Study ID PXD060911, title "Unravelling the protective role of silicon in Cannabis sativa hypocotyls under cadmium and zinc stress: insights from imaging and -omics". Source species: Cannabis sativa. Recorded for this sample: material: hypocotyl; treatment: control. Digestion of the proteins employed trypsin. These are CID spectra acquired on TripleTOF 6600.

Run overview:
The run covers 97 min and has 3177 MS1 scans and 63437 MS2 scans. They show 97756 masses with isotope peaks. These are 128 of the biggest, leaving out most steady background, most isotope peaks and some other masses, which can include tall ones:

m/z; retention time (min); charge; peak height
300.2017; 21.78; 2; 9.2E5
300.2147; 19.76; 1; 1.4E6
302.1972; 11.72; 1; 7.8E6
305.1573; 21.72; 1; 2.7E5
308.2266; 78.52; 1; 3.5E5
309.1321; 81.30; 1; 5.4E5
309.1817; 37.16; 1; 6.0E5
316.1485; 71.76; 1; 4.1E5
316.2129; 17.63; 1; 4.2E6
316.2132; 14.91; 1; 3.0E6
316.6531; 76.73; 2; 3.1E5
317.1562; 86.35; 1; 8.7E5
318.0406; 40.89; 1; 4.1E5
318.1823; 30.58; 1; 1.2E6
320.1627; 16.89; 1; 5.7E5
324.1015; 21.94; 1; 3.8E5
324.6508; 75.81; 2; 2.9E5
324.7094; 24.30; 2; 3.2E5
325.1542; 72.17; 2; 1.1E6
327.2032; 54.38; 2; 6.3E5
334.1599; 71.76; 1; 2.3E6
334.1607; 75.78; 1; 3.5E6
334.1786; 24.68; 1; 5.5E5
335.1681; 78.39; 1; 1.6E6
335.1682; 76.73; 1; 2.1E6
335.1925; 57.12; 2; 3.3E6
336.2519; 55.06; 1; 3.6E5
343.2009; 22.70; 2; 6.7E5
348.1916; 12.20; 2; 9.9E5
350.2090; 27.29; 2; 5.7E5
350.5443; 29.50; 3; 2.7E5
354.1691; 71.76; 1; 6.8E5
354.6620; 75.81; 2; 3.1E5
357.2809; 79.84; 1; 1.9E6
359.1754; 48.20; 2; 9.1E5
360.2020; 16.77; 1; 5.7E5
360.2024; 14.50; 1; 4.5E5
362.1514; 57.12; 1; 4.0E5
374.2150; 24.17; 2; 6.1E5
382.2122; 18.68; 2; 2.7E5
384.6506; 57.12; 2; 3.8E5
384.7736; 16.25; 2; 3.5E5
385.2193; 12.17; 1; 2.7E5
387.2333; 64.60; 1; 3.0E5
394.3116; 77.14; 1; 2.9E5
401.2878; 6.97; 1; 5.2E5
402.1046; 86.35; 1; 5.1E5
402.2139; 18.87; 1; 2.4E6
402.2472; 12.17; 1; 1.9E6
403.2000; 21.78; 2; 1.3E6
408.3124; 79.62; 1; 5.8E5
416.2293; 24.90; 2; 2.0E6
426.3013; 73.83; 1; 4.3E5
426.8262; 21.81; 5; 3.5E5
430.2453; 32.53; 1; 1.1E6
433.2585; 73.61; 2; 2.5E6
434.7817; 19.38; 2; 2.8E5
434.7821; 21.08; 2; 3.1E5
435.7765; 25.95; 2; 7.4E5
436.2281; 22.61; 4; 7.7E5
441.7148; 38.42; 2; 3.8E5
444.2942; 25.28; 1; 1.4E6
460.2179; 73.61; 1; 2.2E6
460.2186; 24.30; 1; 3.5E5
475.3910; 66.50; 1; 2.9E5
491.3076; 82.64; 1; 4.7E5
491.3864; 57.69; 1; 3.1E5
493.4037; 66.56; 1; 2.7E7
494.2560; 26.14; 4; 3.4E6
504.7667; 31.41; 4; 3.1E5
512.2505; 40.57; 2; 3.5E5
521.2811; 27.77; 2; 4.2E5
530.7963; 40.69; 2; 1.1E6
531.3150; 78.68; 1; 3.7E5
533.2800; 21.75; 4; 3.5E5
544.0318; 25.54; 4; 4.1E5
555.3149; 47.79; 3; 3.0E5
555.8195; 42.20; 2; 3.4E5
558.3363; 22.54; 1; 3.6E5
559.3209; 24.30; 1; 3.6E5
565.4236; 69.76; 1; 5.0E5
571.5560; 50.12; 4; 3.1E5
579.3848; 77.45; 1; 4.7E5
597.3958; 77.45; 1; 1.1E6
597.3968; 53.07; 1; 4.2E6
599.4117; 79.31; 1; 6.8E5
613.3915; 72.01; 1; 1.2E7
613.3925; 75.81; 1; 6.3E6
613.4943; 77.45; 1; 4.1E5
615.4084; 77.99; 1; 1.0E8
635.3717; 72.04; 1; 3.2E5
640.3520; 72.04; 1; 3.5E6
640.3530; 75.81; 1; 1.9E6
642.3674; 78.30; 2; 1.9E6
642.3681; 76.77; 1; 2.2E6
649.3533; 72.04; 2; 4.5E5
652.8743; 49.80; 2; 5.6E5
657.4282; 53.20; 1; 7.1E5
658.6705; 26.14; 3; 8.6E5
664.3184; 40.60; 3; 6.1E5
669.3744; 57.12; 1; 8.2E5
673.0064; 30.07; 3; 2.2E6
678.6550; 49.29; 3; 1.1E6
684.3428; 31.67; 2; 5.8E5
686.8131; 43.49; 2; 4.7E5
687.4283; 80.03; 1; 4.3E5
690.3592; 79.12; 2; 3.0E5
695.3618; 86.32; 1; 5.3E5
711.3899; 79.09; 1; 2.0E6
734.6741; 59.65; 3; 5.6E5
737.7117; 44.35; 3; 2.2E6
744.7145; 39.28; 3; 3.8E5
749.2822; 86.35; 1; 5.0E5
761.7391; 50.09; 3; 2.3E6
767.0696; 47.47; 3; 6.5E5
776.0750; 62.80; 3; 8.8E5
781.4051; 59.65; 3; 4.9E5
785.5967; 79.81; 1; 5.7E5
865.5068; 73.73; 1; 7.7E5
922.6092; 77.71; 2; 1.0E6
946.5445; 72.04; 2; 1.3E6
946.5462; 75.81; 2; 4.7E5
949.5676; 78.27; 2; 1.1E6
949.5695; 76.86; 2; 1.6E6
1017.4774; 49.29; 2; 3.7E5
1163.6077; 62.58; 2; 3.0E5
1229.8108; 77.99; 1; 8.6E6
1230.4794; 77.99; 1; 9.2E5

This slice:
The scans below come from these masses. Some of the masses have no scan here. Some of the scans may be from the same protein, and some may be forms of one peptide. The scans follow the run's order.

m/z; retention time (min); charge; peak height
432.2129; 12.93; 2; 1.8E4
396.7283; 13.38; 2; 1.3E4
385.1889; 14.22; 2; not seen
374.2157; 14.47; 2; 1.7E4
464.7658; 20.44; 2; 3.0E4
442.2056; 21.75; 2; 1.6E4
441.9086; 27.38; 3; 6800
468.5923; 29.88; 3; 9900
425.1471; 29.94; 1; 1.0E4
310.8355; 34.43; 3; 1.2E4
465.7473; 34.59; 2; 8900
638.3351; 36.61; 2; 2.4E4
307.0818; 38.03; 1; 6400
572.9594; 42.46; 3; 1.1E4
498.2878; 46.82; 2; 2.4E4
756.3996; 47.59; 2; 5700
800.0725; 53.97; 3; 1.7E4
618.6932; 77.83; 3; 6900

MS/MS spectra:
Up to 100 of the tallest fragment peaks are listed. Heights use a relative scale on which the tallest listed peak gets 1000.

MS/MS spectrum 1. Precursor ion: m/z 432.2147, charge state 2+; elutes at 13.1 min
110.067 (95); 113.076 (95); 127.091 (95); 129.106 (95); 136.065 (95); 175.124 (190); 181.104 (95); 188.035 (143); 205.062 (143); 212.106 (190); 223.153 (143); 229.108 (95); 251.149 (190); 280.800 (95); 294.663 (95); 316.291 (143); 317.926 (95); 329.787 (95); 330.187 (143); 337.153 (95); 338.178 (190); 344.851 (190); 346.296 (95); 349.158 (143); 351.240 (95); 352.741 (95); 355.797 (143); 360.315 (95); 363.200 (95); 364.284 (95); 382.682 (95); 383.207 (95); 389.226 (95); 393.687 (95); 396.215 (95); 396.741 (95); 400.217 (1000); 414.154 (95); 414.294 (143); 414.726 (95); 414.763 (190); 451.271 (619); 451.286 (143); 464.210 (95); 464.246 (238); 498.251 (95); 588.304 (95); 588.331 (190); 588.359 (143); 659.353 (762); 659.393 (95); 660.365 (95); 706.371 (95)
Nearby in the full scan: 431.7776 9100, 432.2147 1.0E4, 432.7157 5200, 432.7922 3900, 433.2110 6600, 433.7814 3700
Matched peaks:
175.12 → y1
338.18 → y2
451.27 → y3
588.33 → y4
294.66 → y4 2+
659.35 → y5
330.19 → y5 2+
205.06 → b2
212.11 → b3-CH4SO
349.16 → b4-CH4SO
400.22 → precursor-CH4SO 2+
660.37 → y5 iso1
Proposed sequence: GM[Oxidation]AHLYR
ID confidence: 99%

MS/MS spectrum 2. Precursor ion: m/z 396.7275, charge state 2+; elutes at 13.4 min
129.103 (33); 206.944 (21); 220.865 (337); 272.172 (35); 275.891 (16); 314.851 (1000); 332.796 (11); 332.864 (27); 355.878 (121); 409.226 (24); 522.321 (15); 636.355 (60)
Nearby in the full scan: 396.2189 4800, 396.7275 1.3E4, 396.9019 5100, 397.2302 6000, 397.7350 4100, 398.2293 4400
Matched peaks:
272.17 → y2
409.23 → y3
522.32 → y4
636.36 → y5
129.10 → a2
Proposed sequence: GVNLHPR
ID confidence: 90%

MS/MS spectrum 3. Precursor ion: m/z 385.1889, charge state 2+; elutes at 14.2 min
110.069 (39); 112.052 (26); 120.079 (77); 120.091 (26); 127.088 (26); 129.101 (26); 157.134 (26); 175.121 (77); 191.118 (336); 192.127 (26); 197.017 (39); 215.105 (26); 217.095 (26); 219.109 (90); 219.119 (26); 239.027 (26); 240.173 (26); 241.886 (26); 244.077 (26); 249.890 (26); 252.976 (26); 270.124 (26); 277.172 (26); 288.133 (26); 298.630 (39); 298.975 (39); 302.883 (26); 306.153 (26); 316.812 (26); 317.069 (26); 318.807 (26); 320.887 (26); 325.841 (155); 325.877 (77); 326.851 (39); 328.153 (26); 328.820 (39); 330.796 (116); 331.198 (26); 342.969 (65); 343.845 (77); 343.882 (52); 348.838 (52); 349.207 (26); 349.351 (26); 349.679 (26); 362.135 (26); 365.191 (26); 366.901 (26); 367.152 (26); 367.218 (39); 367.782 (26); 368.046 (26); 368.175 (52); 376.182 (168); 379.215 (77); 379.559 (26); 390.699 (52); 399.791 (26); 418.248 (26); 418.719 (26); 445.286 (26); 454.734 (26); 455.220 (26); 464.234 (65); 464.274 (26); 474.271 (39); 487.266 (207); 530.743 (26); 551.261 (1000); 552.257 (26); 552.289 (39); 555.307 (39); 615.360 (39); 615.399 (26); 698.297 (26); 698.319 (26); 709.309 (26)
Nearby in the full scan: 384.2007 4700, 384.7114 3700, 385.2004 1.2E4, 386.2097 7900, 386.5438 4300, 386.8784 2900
Matched peaks:
175.12 → y1
464.23 → y4
551.26 → y5
698.32 → y6
349.68 → y6 2+
219.11 → b2
306.15 → b3
487.27 → y5-CH4SO
288.13 → b3-H2O
191.12 → a2
376.18 → precursor-H2O 2+
120.08 → imm F
552.26 → y5 iso1
Proposed sequence: AFSAM[Oxidation]AR
ID confidence: 40%

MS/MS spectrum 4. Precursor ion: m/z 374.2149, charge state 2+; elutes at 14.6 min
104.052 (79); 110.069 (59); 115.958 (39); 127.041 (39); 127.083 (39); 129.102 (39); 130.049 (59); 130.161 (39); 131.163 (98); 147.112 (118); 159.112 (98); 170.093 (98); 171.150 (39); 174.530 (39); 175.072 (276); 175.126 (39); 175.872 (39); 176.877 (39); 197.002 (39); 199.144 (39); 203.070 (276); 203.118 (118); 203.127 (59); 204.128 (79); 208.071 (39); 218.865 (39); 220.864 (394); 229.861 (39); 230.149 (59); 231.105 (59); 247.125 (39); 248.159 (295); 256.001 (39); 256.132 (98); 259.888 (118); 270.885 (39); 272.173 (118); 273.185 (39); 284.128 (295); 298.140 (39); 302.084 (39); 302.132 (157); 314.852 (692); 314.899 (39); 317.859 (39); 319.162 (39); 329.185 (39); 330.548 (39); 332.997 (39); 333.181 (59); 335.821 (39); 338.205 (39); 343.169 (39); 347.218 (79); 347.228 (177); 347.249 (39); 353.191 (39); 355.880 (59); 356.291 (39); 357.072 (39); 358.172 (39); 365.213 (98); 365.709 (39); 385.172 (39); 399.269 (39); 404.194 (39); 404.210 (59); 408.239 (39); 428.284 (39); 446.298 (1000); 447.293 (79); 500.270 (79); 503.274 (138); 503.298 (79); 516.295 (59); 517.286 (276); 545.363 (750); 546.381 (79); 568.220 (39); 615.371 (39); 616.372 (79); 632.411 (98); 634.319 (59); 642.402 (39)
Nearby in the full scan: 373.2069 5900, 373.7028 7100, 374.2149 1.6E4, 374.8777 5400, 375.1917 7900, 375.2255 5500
Matched peaks:
147.11 → y1
248.16 → y2
347.23 → y3
446.30 → y4
545.36 → y5
273.19 → y5 2+
203.07 → b2
302.13 → b3
500.27 → b5
129.10 → y1-H2O
230.15 → y2-H2O
428.28 → y4-H2O
615.37 → y6-NH3
284.13 → b3-H2O
175.07 → a2
365.21 → precursor-H2O 2+
365.71 → precursor-NH3 2+
171.15 → internal VV-CO
199.14 → internal VV
Proposed sequence: DSVVVTK
ID confidence: 99%

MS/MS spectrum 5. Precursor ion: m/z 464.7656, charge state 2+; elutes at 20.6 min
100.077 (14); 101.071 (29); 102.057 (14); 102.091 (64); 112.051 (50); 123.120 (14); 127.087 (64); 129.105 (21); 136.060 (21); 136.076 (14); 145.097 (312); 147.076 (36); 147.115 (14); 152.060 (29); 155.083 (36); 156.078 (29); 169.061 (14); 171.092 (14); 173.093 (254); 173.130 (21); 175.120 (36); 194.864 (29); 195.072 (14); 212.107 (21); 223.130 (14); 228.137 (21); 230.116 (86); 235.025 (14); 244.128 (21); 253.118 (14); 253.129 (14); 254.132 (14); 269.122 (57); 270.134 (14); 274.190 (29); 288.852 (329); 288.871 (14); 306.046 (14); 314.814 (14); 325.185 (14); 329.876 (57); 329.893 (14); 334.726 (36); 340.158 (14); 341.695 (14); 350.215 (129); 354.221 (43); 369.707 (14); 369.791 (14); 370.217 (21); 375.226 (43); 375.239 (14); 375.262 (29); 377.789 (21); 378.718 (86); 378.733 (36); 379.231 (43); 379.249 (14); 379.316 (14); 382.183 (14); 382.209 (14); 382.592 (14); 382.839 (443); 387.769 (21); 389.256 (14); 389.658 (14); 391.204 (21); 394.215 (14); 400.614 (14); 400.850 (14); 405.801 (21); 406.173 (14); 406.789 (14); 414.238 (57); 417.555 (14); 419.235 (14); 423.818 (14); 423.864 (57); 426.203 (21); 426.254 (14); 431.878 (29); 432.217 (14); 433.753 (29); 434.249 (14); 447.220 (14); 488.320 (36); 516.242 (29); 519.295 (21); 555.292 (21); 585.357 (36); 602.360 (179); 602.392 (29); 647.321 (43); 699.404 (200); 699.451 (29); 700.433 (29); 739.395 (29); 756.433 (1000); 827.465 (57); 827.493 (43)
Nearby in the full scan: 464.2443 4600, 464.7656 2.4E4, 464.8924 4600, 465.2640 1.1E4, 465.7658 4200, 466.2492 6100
Matched peaks:
175.12 → y1
274.19 → y2
375.24 → y3
488.32 → y4
602.36 → y5
699.40 → y6
350.22 → y6 2+
756.43 → y7
378.72 → y7 2+
827.47 → y8
414.24 → y8 2+
173.09 → b2
230.12 → b3
585.36 → y5-NH3
341.70 → y6-NH3 2+
739.40 → y7-NH3
369.71 → y7-H2O 2+
370.22 → y7-NH3 2+
155.08 → b2-H2O
212.11 → b3-H2O
145.10 → a2
228.14 → internal NL
269.12 → internal GPN
325.19 → internal PNL
340.16 → internal AGPN
382.21 → internal GPNL
Proposed sequence: TAGPNLTVR
ID confidence: 99%

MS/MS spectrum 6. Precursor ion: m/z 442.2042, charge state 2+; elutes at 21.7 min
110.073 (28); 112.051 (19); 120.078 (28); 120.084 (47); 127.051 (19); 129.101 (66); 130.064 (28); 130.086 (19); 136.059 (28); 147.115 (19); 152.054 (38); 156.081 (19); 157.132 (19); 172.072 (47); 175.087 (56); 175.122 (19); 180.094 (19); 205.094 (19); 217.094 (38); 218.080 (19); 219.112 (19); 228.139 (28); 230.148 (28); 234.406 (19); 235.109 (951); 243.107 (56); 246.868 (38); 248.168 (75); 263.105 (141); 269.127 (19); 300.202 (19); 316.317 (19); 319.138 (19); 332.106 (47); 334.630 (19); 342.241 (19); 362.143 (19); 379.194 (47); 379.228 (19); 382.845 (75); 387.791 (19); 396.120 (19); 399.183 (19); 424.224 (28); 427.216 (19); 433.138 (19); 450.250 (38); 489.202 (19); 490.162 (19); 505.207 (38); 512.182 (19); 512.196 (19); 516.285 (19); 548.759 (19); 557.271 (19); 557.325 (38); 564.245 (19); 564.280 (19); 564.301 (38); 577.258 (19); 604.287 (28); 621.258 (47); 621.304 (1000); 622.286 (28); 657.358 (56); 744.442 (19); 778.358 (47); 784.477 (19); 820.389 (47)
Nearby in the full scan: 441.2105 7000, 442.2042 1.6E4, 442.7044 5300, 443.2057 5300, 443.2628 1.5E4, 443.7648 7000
Matched peaks:
147.12 → y1
248.17 → y2
379.19 → y3
450.25 → y4
564.28 → y5
621.30 → y6
263.11 → b2
505.21 → b5
129.10 → y1-H2O
130.09 → y1-NH3
230.15 → y2-H2O
604.29 → y6-NH3
235.11 → a2
172.07 → internal GN
243.11 → internal GNA
319.14 → internal FGN
120.08 → imm F
Proposed sequence: DFGNAMTK
ID confidence: 99%

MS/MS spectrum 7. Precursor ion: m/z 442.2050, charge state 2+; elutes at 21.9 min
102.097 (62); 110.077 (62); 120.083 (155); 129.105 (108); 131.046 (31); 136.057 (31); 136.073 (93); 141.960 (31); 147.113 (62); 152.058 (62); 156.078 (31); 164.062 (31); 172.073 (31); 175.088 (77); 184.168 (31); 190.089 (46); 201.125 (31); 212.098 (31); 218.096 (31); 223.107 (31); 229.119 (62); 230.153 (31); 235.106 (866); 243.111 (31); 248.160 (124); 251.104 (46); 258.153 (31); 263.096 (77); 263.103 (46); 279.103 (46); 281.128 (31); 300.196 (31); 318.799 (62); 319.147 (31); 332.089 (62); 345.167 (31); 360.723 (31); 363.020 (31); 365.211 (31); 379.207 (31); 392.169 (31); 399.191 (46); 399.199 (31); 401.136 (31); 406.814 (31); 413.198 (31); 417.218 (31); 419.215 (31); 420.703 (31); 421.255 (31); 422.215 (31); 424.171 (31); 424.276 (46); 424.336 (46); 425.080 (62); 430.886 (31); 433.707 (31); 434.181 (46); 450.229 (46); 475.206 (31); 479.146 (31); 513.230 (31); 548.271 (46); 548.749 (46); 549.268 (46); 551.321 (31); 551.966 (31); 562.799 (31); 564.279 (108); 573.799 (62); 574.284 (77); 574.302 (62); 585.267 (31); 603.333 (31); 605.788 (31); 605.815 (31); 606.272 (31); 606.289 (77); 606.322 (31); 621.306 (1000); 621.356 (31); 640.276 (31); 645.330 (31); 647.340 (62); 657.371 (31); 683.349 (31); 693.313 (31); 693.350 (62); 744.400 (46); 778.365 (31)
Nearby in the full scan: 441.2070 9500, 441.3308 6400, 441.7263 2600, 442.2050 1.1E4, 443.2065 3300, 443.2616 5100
The same precursor as scan 6 and at about the same time. Shared peaks include that scan's b2, y1, y2, y5 and y6.
Matched peaks:
147.11 → y1
248.16 → y2
379.21 → y3
450.23 → y4
564.28 → y5
621.31 → y6
263.10 → b2
434.18 → b4
129.11 → y1-H2O
230.15 → y2-H2O
235.11 → a2
172.07 → internal GN
243.11 → internal GNA
120.08 → imm F
Proposed sequence: DFGNAMTK
ID confidence: 99%

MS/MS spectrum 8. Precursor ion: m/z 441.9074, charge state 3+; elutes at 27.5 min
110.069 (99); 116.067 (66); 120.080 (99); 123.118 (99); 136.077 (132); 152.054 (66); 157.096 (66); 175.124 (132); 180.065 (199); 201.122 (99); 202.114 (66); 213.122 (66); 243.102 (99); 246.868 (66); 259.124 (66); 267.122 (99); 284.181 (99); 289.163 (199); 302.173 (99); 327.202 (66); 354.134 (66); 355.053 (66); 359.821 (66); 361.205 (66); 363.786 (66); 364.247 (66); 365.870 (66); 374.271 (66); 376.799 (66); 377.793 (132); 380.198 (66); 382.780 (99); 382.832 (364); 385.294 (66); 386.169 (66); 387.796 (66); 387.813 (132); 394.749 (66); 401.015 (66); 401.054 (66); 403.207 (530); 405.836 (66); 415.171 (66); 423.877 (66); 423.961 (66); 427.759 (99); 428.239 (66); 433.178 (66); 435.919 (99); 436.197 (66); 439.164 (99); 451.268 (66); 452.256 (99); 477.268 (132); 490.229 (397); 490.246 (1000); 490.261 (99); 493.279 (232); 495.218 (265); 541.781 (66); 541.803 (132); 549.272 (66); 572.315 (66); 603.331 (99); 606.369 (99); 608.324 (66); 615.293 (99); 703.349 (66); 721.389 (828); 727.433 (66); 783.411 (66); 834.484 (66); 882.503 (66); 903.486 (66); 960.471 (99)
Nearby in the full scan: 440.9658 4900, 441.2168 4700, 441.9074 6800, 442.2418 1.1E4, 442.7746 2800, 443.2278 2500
Matched peaks:
175.12 → y1
289.16 → y2
403.21 → y3
202.11 → y3 2+
490.23 → y4
603.33 → y5
302.17 → y5 2+
960.47 → y8
549.27 → y9 2+
364.25 → b3
493.28 → b4
606.37 → b5
721.39 → b6
361.21 → b6 2+
834.48 → b7
386.17 → y3-NH3
903.49 → b8-H2O
452.26 → b8-H2O 2+
435.92 → precursor-H2O 3+
380.20 → internal LHE
110.07 → imm H
Proposed sequence: LLHELDISNNR
ID confidence: 99%

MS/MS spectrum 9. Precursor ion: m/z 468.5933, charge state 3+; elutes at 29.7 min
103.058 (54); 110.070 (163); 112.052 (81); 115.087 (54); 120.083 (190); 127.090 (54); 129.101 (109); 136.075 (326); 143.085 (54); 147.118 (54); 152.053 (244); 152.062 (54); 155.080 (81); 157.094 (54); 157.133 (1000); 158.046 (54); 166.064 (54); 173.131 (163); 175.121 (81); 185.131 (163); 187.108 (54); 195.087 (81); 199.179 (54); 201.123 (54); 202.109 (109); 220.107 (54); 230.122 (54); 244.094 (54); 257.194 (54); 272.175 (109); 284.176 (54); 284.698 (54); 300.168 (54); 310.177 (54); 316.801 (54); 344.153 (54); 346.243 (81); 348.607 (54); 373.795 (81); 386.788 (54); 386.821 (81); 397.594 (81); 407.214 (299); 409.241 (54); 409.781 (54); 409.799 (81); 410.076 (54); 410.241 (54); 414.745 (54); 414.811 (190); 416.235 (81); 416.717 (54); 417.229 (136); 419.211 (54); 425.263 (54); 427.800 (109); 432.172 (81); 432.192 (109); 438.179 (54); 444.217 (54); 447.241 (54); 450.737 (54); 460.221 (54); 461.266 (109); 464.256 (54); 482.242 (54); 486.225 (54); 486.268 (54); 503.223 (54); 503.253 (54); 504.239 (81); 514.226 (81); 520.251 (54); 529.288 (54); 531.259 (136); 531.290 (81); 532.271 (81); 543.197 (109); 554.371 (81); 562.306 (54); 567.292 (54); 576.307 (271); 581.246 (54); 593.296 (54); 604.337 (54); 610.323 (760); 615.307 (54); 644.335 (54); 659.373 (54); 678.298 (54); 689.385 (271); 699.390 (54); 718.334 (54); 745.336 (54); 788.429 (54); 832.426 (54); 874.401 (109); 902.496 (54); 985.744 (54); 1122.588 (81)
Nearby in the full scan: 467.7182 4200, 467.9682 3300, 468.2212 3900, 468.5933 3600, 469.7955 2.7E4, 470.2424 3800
Matched peaks:
147.12 → y1
346.24 → y3
461.27 → y4
576.31 → y5
689.39 → y6
788.43 → y7
902.50 → y8
1122.59 → y10
610.32 → y11 2+
407.21 → y11 3+
185.13 → b2
129.10 → y1-H2O
257.19 → y2-H2O
157.13 → a2
344.15 → internal IDD
432.19 → internal PGYN
531.26 → internal PGYNV
644.34 → internal PGYNVI
136.08 → imm Y
532.27 → internal PGYNV iso1
Proposed sequence: AIPGYNVIDDAKK
ID confidence: 99%

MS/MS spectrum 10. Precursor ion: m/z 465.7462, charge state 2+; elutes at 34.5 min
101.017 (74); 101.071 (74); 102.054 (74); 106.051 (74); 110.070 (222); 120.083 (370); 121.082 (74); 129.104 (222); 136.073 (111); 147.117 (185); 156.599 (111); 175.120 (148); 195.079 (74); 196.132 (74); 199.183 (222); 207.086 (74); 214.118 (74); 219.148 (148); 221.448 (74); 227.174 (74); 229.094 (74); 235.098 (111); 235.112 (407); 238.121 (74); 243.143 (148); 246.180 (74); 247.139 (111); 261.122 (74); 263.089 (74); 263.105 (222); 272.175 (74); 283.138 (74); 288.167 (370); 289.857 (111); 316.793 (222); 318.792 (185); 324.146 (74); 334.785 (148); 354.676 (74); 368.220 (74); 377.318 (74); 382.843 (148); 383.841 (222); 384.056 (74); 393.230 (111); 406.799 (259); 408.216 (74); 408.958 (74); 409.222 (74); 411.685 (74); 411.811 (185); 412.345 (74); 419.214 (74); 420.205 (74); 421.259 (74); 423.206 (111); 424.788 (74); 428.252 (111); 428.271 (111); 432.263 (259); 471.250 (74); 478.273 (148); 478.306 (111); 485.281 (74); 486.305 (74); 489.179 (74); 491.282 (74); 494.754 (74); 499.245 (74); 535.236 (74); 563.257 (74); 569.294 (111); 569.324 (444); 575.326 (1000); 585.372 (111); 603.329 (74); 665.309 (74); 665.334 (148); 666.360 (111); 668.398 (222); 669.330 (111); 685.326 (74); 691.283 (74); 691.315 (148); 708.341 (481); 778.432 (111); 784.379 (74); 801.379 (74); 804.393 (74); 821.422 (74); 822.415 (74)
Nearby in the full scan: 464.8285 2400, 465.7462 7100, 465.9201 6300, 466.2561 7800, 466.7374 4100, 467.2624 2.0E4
Matched peaks:
147.12 → y1
246.18 → y2
432.26 → y3
569.32 → y4
668.40 → y5
408.22 → y6 2+
263.11 → b2
499.25 → b4
685.33 → b5
784.38 → b6
129.10 → y1-H2O
235.11 → a2
110.07 → imm H
120.08 → imm F
Proposed sequence: DFVHWVK
ID confidence: 99%

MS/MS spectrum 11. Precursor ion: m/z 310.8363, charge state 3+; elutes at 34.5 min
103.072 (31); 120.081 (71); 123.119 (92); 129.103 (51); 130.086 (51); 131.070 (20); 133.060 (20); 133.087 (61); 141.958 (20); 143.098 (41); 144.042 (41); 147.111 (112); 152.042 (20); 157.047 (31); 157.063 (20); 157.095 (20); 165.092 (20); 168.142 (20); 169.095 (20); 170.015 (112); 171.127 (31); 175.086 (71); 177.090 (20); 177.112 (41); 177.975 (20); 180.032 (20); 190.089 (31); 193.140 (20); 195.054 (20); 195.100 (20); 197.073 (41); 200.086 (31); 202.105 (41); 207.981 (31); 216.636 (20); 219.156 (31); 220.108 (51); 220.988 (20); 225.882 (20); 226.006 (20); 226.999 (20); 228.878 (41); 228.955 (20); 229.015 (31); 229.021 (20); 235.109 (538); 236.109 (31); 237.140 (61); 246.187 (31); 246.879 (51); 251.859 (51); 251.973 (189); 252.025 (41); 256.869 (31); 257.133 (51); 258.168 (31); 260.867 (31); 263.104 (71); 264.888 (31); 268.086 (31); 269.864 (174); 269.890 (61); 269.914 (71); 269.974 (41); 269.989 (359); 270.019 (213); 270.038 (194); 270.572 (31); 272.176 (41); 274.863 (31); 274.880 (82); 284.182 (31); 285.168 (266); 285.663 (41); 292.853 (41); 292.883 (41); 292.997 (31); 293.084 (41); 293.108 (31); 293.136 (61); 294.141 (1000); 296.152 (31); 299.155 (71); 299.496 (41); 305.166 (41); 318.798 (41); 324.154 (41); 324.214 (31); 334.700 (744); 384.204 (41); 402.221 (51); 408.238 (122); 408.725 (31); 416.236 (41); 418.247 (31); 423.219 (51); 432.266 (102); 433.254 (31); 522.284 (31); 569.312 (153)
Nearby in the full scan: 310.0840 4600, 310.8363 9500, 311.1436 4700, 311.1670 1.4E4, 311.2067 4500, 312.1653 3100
The same neutral mass as scan 10, at another charge and at about the same time. Shared peaks include scan 10's b2, y1, y2, y3 and y4.
Matched peaks:
147.11 → y1
246.19 → y2
432.27 → y3
216.64 → y3 2+
569.31 → y4
285.17 → y4 2+
334.70 → y5 2+
408.24 → y6 2+
263.10 → b2
129.10 → y1-H2O
130.09 → y1-NH3
235.11 → a2
305.17 → precursor-NH3 3+
384.20 → internal FVH
423.22 → internal VHW
522.28 → internal VHWV
120.08 → imm F
236.11 → a2 iso1
Proposed sequence: DFVHWVK
ID confidence: 99%

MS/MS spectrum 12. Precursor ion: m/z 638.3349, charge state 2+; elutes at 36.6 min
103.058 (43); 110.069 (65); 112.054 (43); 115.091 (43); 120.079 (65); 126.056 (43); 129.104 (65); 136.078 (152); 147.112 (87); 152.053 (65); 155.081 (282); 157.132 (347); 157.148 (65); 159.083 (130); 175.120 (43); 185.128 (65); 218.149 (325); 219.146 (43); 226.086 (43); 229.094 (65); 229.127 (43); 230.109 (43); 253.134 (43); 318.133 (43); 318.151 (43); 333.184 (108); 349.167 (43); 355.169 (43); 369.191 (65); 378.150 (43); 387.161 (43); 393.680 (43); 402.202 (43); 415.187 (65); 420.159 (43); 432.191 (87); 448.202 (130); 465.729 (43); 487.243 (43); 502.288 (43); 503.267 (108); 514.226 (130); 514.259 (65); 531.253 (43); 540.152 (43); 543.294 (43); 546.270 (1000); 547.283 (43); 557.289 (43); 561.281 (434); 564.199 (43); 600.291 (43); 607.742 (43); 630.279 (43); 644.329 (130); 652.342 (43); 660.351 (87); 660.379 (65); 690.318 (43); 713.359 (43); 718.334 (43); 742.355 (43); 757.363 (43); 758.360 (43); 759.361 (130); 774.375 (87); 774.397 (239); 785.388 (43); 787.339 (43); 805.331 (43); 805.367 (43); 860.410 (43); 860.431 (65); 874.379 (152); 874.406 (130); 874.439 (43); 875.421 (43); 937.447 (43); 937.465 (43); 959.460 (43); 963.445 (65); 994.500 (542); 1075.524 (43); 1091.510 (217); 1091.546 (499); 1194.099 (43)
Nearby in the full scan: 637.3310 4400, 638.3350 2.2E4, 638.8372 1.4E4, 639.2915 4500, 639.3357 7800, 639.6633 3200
Compared with scan 9, this peptide measures about 128.10 Da lighter. Shared peaks include scan 9's b2. Moved by the same mass, divided by the ion's charge: that scan's y5 to 448.20 (y4 here), y6 to 561.28 (y5 here), y8 to 774.40 (y7 here), y10 to 994.50 (y9 here), y11 2+ to 546.27 (y10 2+ here).
Matched peaks:
147.11 → y1
218.15 → y2
333.18 → y3
448.20 → y4
561.28 → y5
660.35 → y6
774.40 → y7
937.47 → y8
994.50 → y9
1091.55 → y10
546.27 → y10 2+
185.13 → b2
129.10 → y1-H2O
757.36 → y7-NH3
157.13 → a2
155.08 → internal PG
415.19 → internal IDDA
432.19 → internal PGYN
531.25 → internal PGYNV
644.33 → internal PGYNVI
136.08 → imm Y
Proposed sequence: AIPGYNVIDDAK
ID confidence: 99%

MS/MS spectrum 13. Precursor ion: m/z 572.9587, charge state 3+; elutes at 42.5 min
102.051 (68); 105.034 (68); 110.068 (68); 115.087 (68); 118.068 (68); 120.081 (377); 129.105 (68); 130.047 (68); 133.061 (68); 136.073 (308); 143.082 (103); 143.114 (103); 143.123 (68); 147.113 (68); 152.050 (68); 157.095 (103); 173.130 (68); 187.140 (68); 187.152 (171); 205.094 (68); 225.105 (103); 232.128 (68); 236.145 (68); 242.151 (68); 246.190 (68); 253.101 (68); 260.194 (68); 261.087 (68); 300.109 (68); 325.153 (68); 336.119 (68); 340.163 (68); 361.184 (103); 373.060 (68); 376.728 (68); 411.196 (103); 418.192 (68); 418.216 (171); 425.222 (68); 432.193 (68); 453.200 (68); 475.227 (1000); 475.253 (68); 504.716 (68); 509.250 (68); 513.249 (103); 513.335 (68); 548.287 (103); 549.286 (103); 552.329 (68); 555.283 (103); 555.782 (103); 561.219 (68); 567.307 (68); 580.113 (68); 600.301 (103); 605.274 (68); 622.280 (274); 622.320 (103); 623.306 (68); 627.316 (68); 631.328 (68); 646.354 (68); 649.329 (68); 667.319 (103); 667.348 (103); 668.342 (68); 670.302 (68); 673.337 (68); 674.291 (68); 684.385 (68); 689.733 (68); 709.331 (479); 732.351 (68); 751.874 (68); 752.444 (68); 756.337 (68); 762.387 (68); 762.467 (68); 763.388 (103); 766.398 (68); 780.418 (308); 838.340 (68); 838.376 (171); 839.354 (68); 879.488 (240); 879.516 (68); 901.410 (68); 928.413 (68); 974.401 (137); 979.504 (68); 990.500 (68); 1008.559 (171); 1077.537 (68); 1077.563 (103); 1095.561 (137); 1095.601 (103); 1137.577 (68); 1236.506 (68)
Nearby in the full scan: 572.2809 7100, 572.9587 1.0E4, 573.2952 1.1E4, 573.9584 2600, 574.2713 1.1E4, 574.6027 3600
Matched peaks:
361.18 → y3
418.22 → y4
475.23 → y5
622.28 → y6
709.33 → y7
838.38 → y8
1137.58 → y11
751.87 → y14 2+
667.35 → b6
780.42 → b7
879.49 → b8
1008.56 → b9
1095.56 → b10
548.29 → b10 2+
605.27 → y6-NH3
425.22 → b4-H2O
649.33 → b6-H2O
762.39 → b7-H2O
990.50 → b9-H2O
1077.56 → b10-H2O
187.14 → a2
752.44 → a7
120.08 → imm F
668.34 → b6 iso1
Proposed sequence: TLIDHSIVESFGGEGR
ID confidence: 99%

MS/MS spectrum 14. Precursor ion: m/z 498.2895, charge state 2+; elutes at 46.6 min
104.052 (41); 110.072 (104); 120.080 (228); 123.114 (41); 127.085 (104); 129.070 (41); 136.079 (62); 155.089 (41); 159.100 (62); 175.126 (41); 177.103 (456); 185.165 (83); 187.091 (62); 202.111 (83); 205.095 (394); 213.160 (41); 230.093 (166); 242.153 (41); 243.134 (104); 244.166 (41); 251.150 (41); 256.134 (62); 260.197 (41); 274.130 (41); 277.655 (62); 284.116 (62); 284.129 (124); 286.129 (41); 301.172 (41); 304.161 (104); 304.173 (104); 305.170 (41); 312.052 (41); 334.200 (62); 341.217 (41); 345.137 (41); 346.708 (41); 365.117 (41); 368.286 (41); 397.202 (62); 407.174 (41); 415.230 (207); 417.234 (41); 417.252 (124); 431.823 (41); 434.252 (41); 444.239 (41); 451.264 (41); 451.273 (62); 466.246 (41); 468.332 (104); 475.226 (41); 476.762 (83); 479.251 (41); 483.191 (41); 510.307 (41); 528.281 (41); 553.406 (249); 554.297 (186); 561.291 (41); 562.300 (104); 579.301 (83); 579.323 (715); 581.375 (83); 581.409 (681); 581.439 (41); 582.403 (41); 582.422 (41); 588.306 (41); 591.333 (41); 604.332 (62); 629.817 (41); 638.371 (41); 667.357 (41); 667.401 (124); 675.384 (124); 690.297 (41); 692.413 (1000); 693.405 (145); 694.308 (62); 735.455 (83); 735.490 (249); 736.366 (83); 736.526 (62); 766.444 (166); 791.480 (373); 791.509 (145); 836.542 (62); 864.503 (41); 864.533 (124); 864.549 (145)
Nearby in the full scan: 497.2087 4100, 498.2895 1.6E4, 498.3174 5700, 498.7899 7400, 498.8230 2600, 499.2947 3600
Matched peaks:
175.13 → y1
451.26 → y3
579.32 → y4
692.41 → y5
346.71 → y5 2+
791.48 → y6
205.10 → b2
304.16 → b3
417.25 → b4
434.25 → y3-NH3
562.30 → y4-NH3
675.38 → y5-NH3
187.09 → b2-H2O
528.28 → b5-NH3
177.10 → a2
341.22 → internal VLQ
120.08 → imm F
136.08 → imm Y
305.17 → b3 iso1
693.41 → y5 iso1
Proposed sequence: GFVLQYLR
ID confidence: 95%

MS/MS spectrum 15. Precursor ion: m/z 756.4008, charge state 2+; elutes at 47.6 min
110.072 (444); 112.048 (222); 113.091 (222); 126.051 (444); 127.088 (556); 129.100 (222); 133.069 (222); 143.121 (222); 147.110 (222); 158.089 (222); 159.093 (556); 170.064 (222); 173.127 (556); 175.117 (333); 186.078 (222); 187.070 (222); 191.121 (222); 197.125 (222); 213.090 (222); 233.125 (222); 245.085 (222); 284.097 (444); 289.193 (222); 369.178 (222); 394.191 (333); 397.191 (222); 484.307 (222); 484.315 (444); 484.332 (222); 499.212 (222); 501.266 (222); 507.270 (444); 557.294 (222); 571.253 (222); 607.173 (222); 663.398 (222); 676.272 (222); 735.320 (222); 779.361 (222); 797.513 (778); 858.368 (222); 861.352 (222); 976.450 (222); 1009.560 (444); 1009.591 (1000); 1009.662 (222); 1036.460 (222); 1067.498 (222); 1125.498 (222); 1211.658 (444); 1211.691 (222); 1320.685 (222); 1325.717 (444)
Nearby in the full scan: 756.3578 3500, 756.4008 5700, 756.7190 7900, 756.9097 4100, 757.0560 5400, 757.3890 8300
Matched peaks:
175.12 → y1
484.33 → y4
797.51 → y7
1009.59 → y9
1211.66 → y11
1325.72 → y12
1125.50 → b10
158.09 → y1-NH3
284.10 → b2-NH3
159.09 → imm W
Proposed sequence: WNDSPDTVIPVIR
ID confidence: 99%

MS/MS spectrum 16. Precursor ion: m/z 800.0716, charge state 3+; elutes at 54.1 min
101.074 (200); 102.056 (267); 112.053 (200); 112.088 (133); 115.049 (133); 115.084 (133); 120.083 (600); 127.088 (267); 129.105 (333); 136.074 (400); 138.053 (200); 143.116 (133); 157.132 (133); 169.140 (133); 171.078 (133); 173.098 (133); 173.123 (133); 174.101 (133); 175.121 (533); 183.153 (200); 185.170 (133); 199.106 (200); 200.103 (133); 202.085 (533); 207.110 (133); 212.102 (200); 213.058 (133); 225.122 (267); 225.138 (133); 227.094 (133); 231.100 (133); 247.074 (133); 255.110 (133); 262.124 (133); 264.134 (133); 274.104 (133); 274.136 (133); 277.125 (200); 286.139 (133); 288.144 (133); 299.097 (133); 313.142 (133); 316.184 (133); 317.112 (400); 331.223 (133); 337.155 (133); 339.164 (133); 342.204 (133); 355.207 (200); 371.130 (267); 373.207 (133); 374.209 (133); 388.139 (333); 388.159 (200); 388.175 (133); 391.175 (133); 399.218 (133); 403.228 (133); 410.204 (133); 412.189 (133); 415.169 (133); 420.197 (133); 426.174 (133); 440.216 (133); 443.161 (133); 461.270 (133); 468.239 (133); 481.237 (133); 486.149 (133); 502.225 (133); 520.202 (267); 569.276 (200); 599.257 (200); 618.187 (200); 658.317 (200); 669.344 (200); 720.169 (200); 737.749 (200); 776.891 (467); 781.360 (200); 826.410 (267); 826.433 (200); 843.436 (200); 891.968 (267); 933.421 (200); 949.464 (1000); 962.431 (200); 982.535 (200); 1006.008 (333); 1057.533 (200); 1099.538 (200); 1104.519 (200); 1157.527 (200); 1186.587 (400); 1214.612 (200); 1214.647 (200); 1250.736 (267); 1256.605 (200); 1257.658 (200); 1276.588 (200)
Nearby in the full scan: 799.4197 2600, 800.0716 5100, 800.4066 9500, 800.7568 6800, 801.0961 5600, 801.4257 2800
Matched peaks:
175.12 → y1
331.22 → y2
776.89 → y13 2+
826.43 → y14 2+
891.97 → y15 2+
949.46 → y16 2+
1006.01 → y17 2+
202.09 → b2
317.11 → b3
388.14 → b4
933.42 → b9
1214.61 → y10-NH3
299.10 → b3-H2O
371.13 → b4-NH3
599.26 → b6-NH3
274.10 → internal SDA
112.09 → imm R-NH3
120.08 → imm F
136.07 → imm Y
Proposed sequence: NSDAIDMVSYAPLFVNTNDRR
ID confidence: 90%

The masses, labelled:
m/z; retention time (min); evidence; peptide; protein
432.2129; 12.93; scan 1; GM[Oxidation]AHLYR; Beta-fructofuranosidase (A0A803QKE4)
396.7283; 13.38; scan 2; GVNLHPR; Glutathione reductase (A0A803Q2R4)
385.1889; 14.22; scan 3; AFSAM[Oxidation]AR (only a guess); Expansin-like A2 (A0A803NQX9), if the peptide is right
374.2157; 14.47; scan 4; DSVVVTK; Peroxidase (A0A7J6FYU9)
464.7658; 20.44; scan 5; TAGPNLTVR; peroxidase (A0A7J6F9L1)
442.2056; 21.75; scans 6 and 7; DFGNAMTK; peroxidase (A0A7J6F9L1)
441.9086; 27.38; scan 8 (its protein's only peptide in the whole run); LLHELDISNNR; Cell wall hydroxyproline-rich glycoprotein (A0A7J6I929) (rests on one peptide)
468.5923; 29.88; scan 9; AIPGYNVIDDAKK; Peroxidase (A0A7J6FYU9)
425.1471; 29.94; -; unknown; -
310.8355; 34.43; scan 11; DFVHWVK; Beta-fructofuranosidase (A0A803QKE4)
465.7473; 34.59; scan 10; DFVHWVK; Beta-fructofuranosidase (A0A803QKE4)
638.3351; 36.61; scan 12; AIPGYNVIDDAK; Peroxidase (A0A7J6FYU9)
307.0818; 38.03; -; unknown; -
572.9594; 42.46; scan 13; TLIDHSIVESFGGEGR; a variant or close relative of Beta-fructofuranosidase (A0A803QKE4)
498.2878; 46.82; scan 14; GFVLQYLR; Peroxidase (A0A7J6FYU9)
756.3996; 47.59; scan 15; WNDSPDTVIPVIR; Carboxypeptidase (A0A7J6EEA4)
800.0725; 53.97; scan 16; NSDAIDMVSYAPLFVNTNDRR; non-reducing end alpha-L-arabinofuranosidase (A0A803QAR9)
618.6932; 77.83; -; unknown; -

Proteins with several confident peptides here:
- Scans 1, 10, 11 and 13: 3 peptides of Beta-fructofuranosidase (LOC115699684, A0A803QKE4) or of its close relatives.
- Scans 4, 9, 12 and 14: 4 peptides of Peroxidase (G4B88_002222, A0A7J6FYU9). These scans cover residues 96-108, 130-136 and 279-286 of its 323 residues.
- Scans 5, 6 and 7: 2 peptides of peroxidase (F8388_025831, A0A7J6F9L1). These scans cover residues 19-27 and 220-227 of its 665 residues.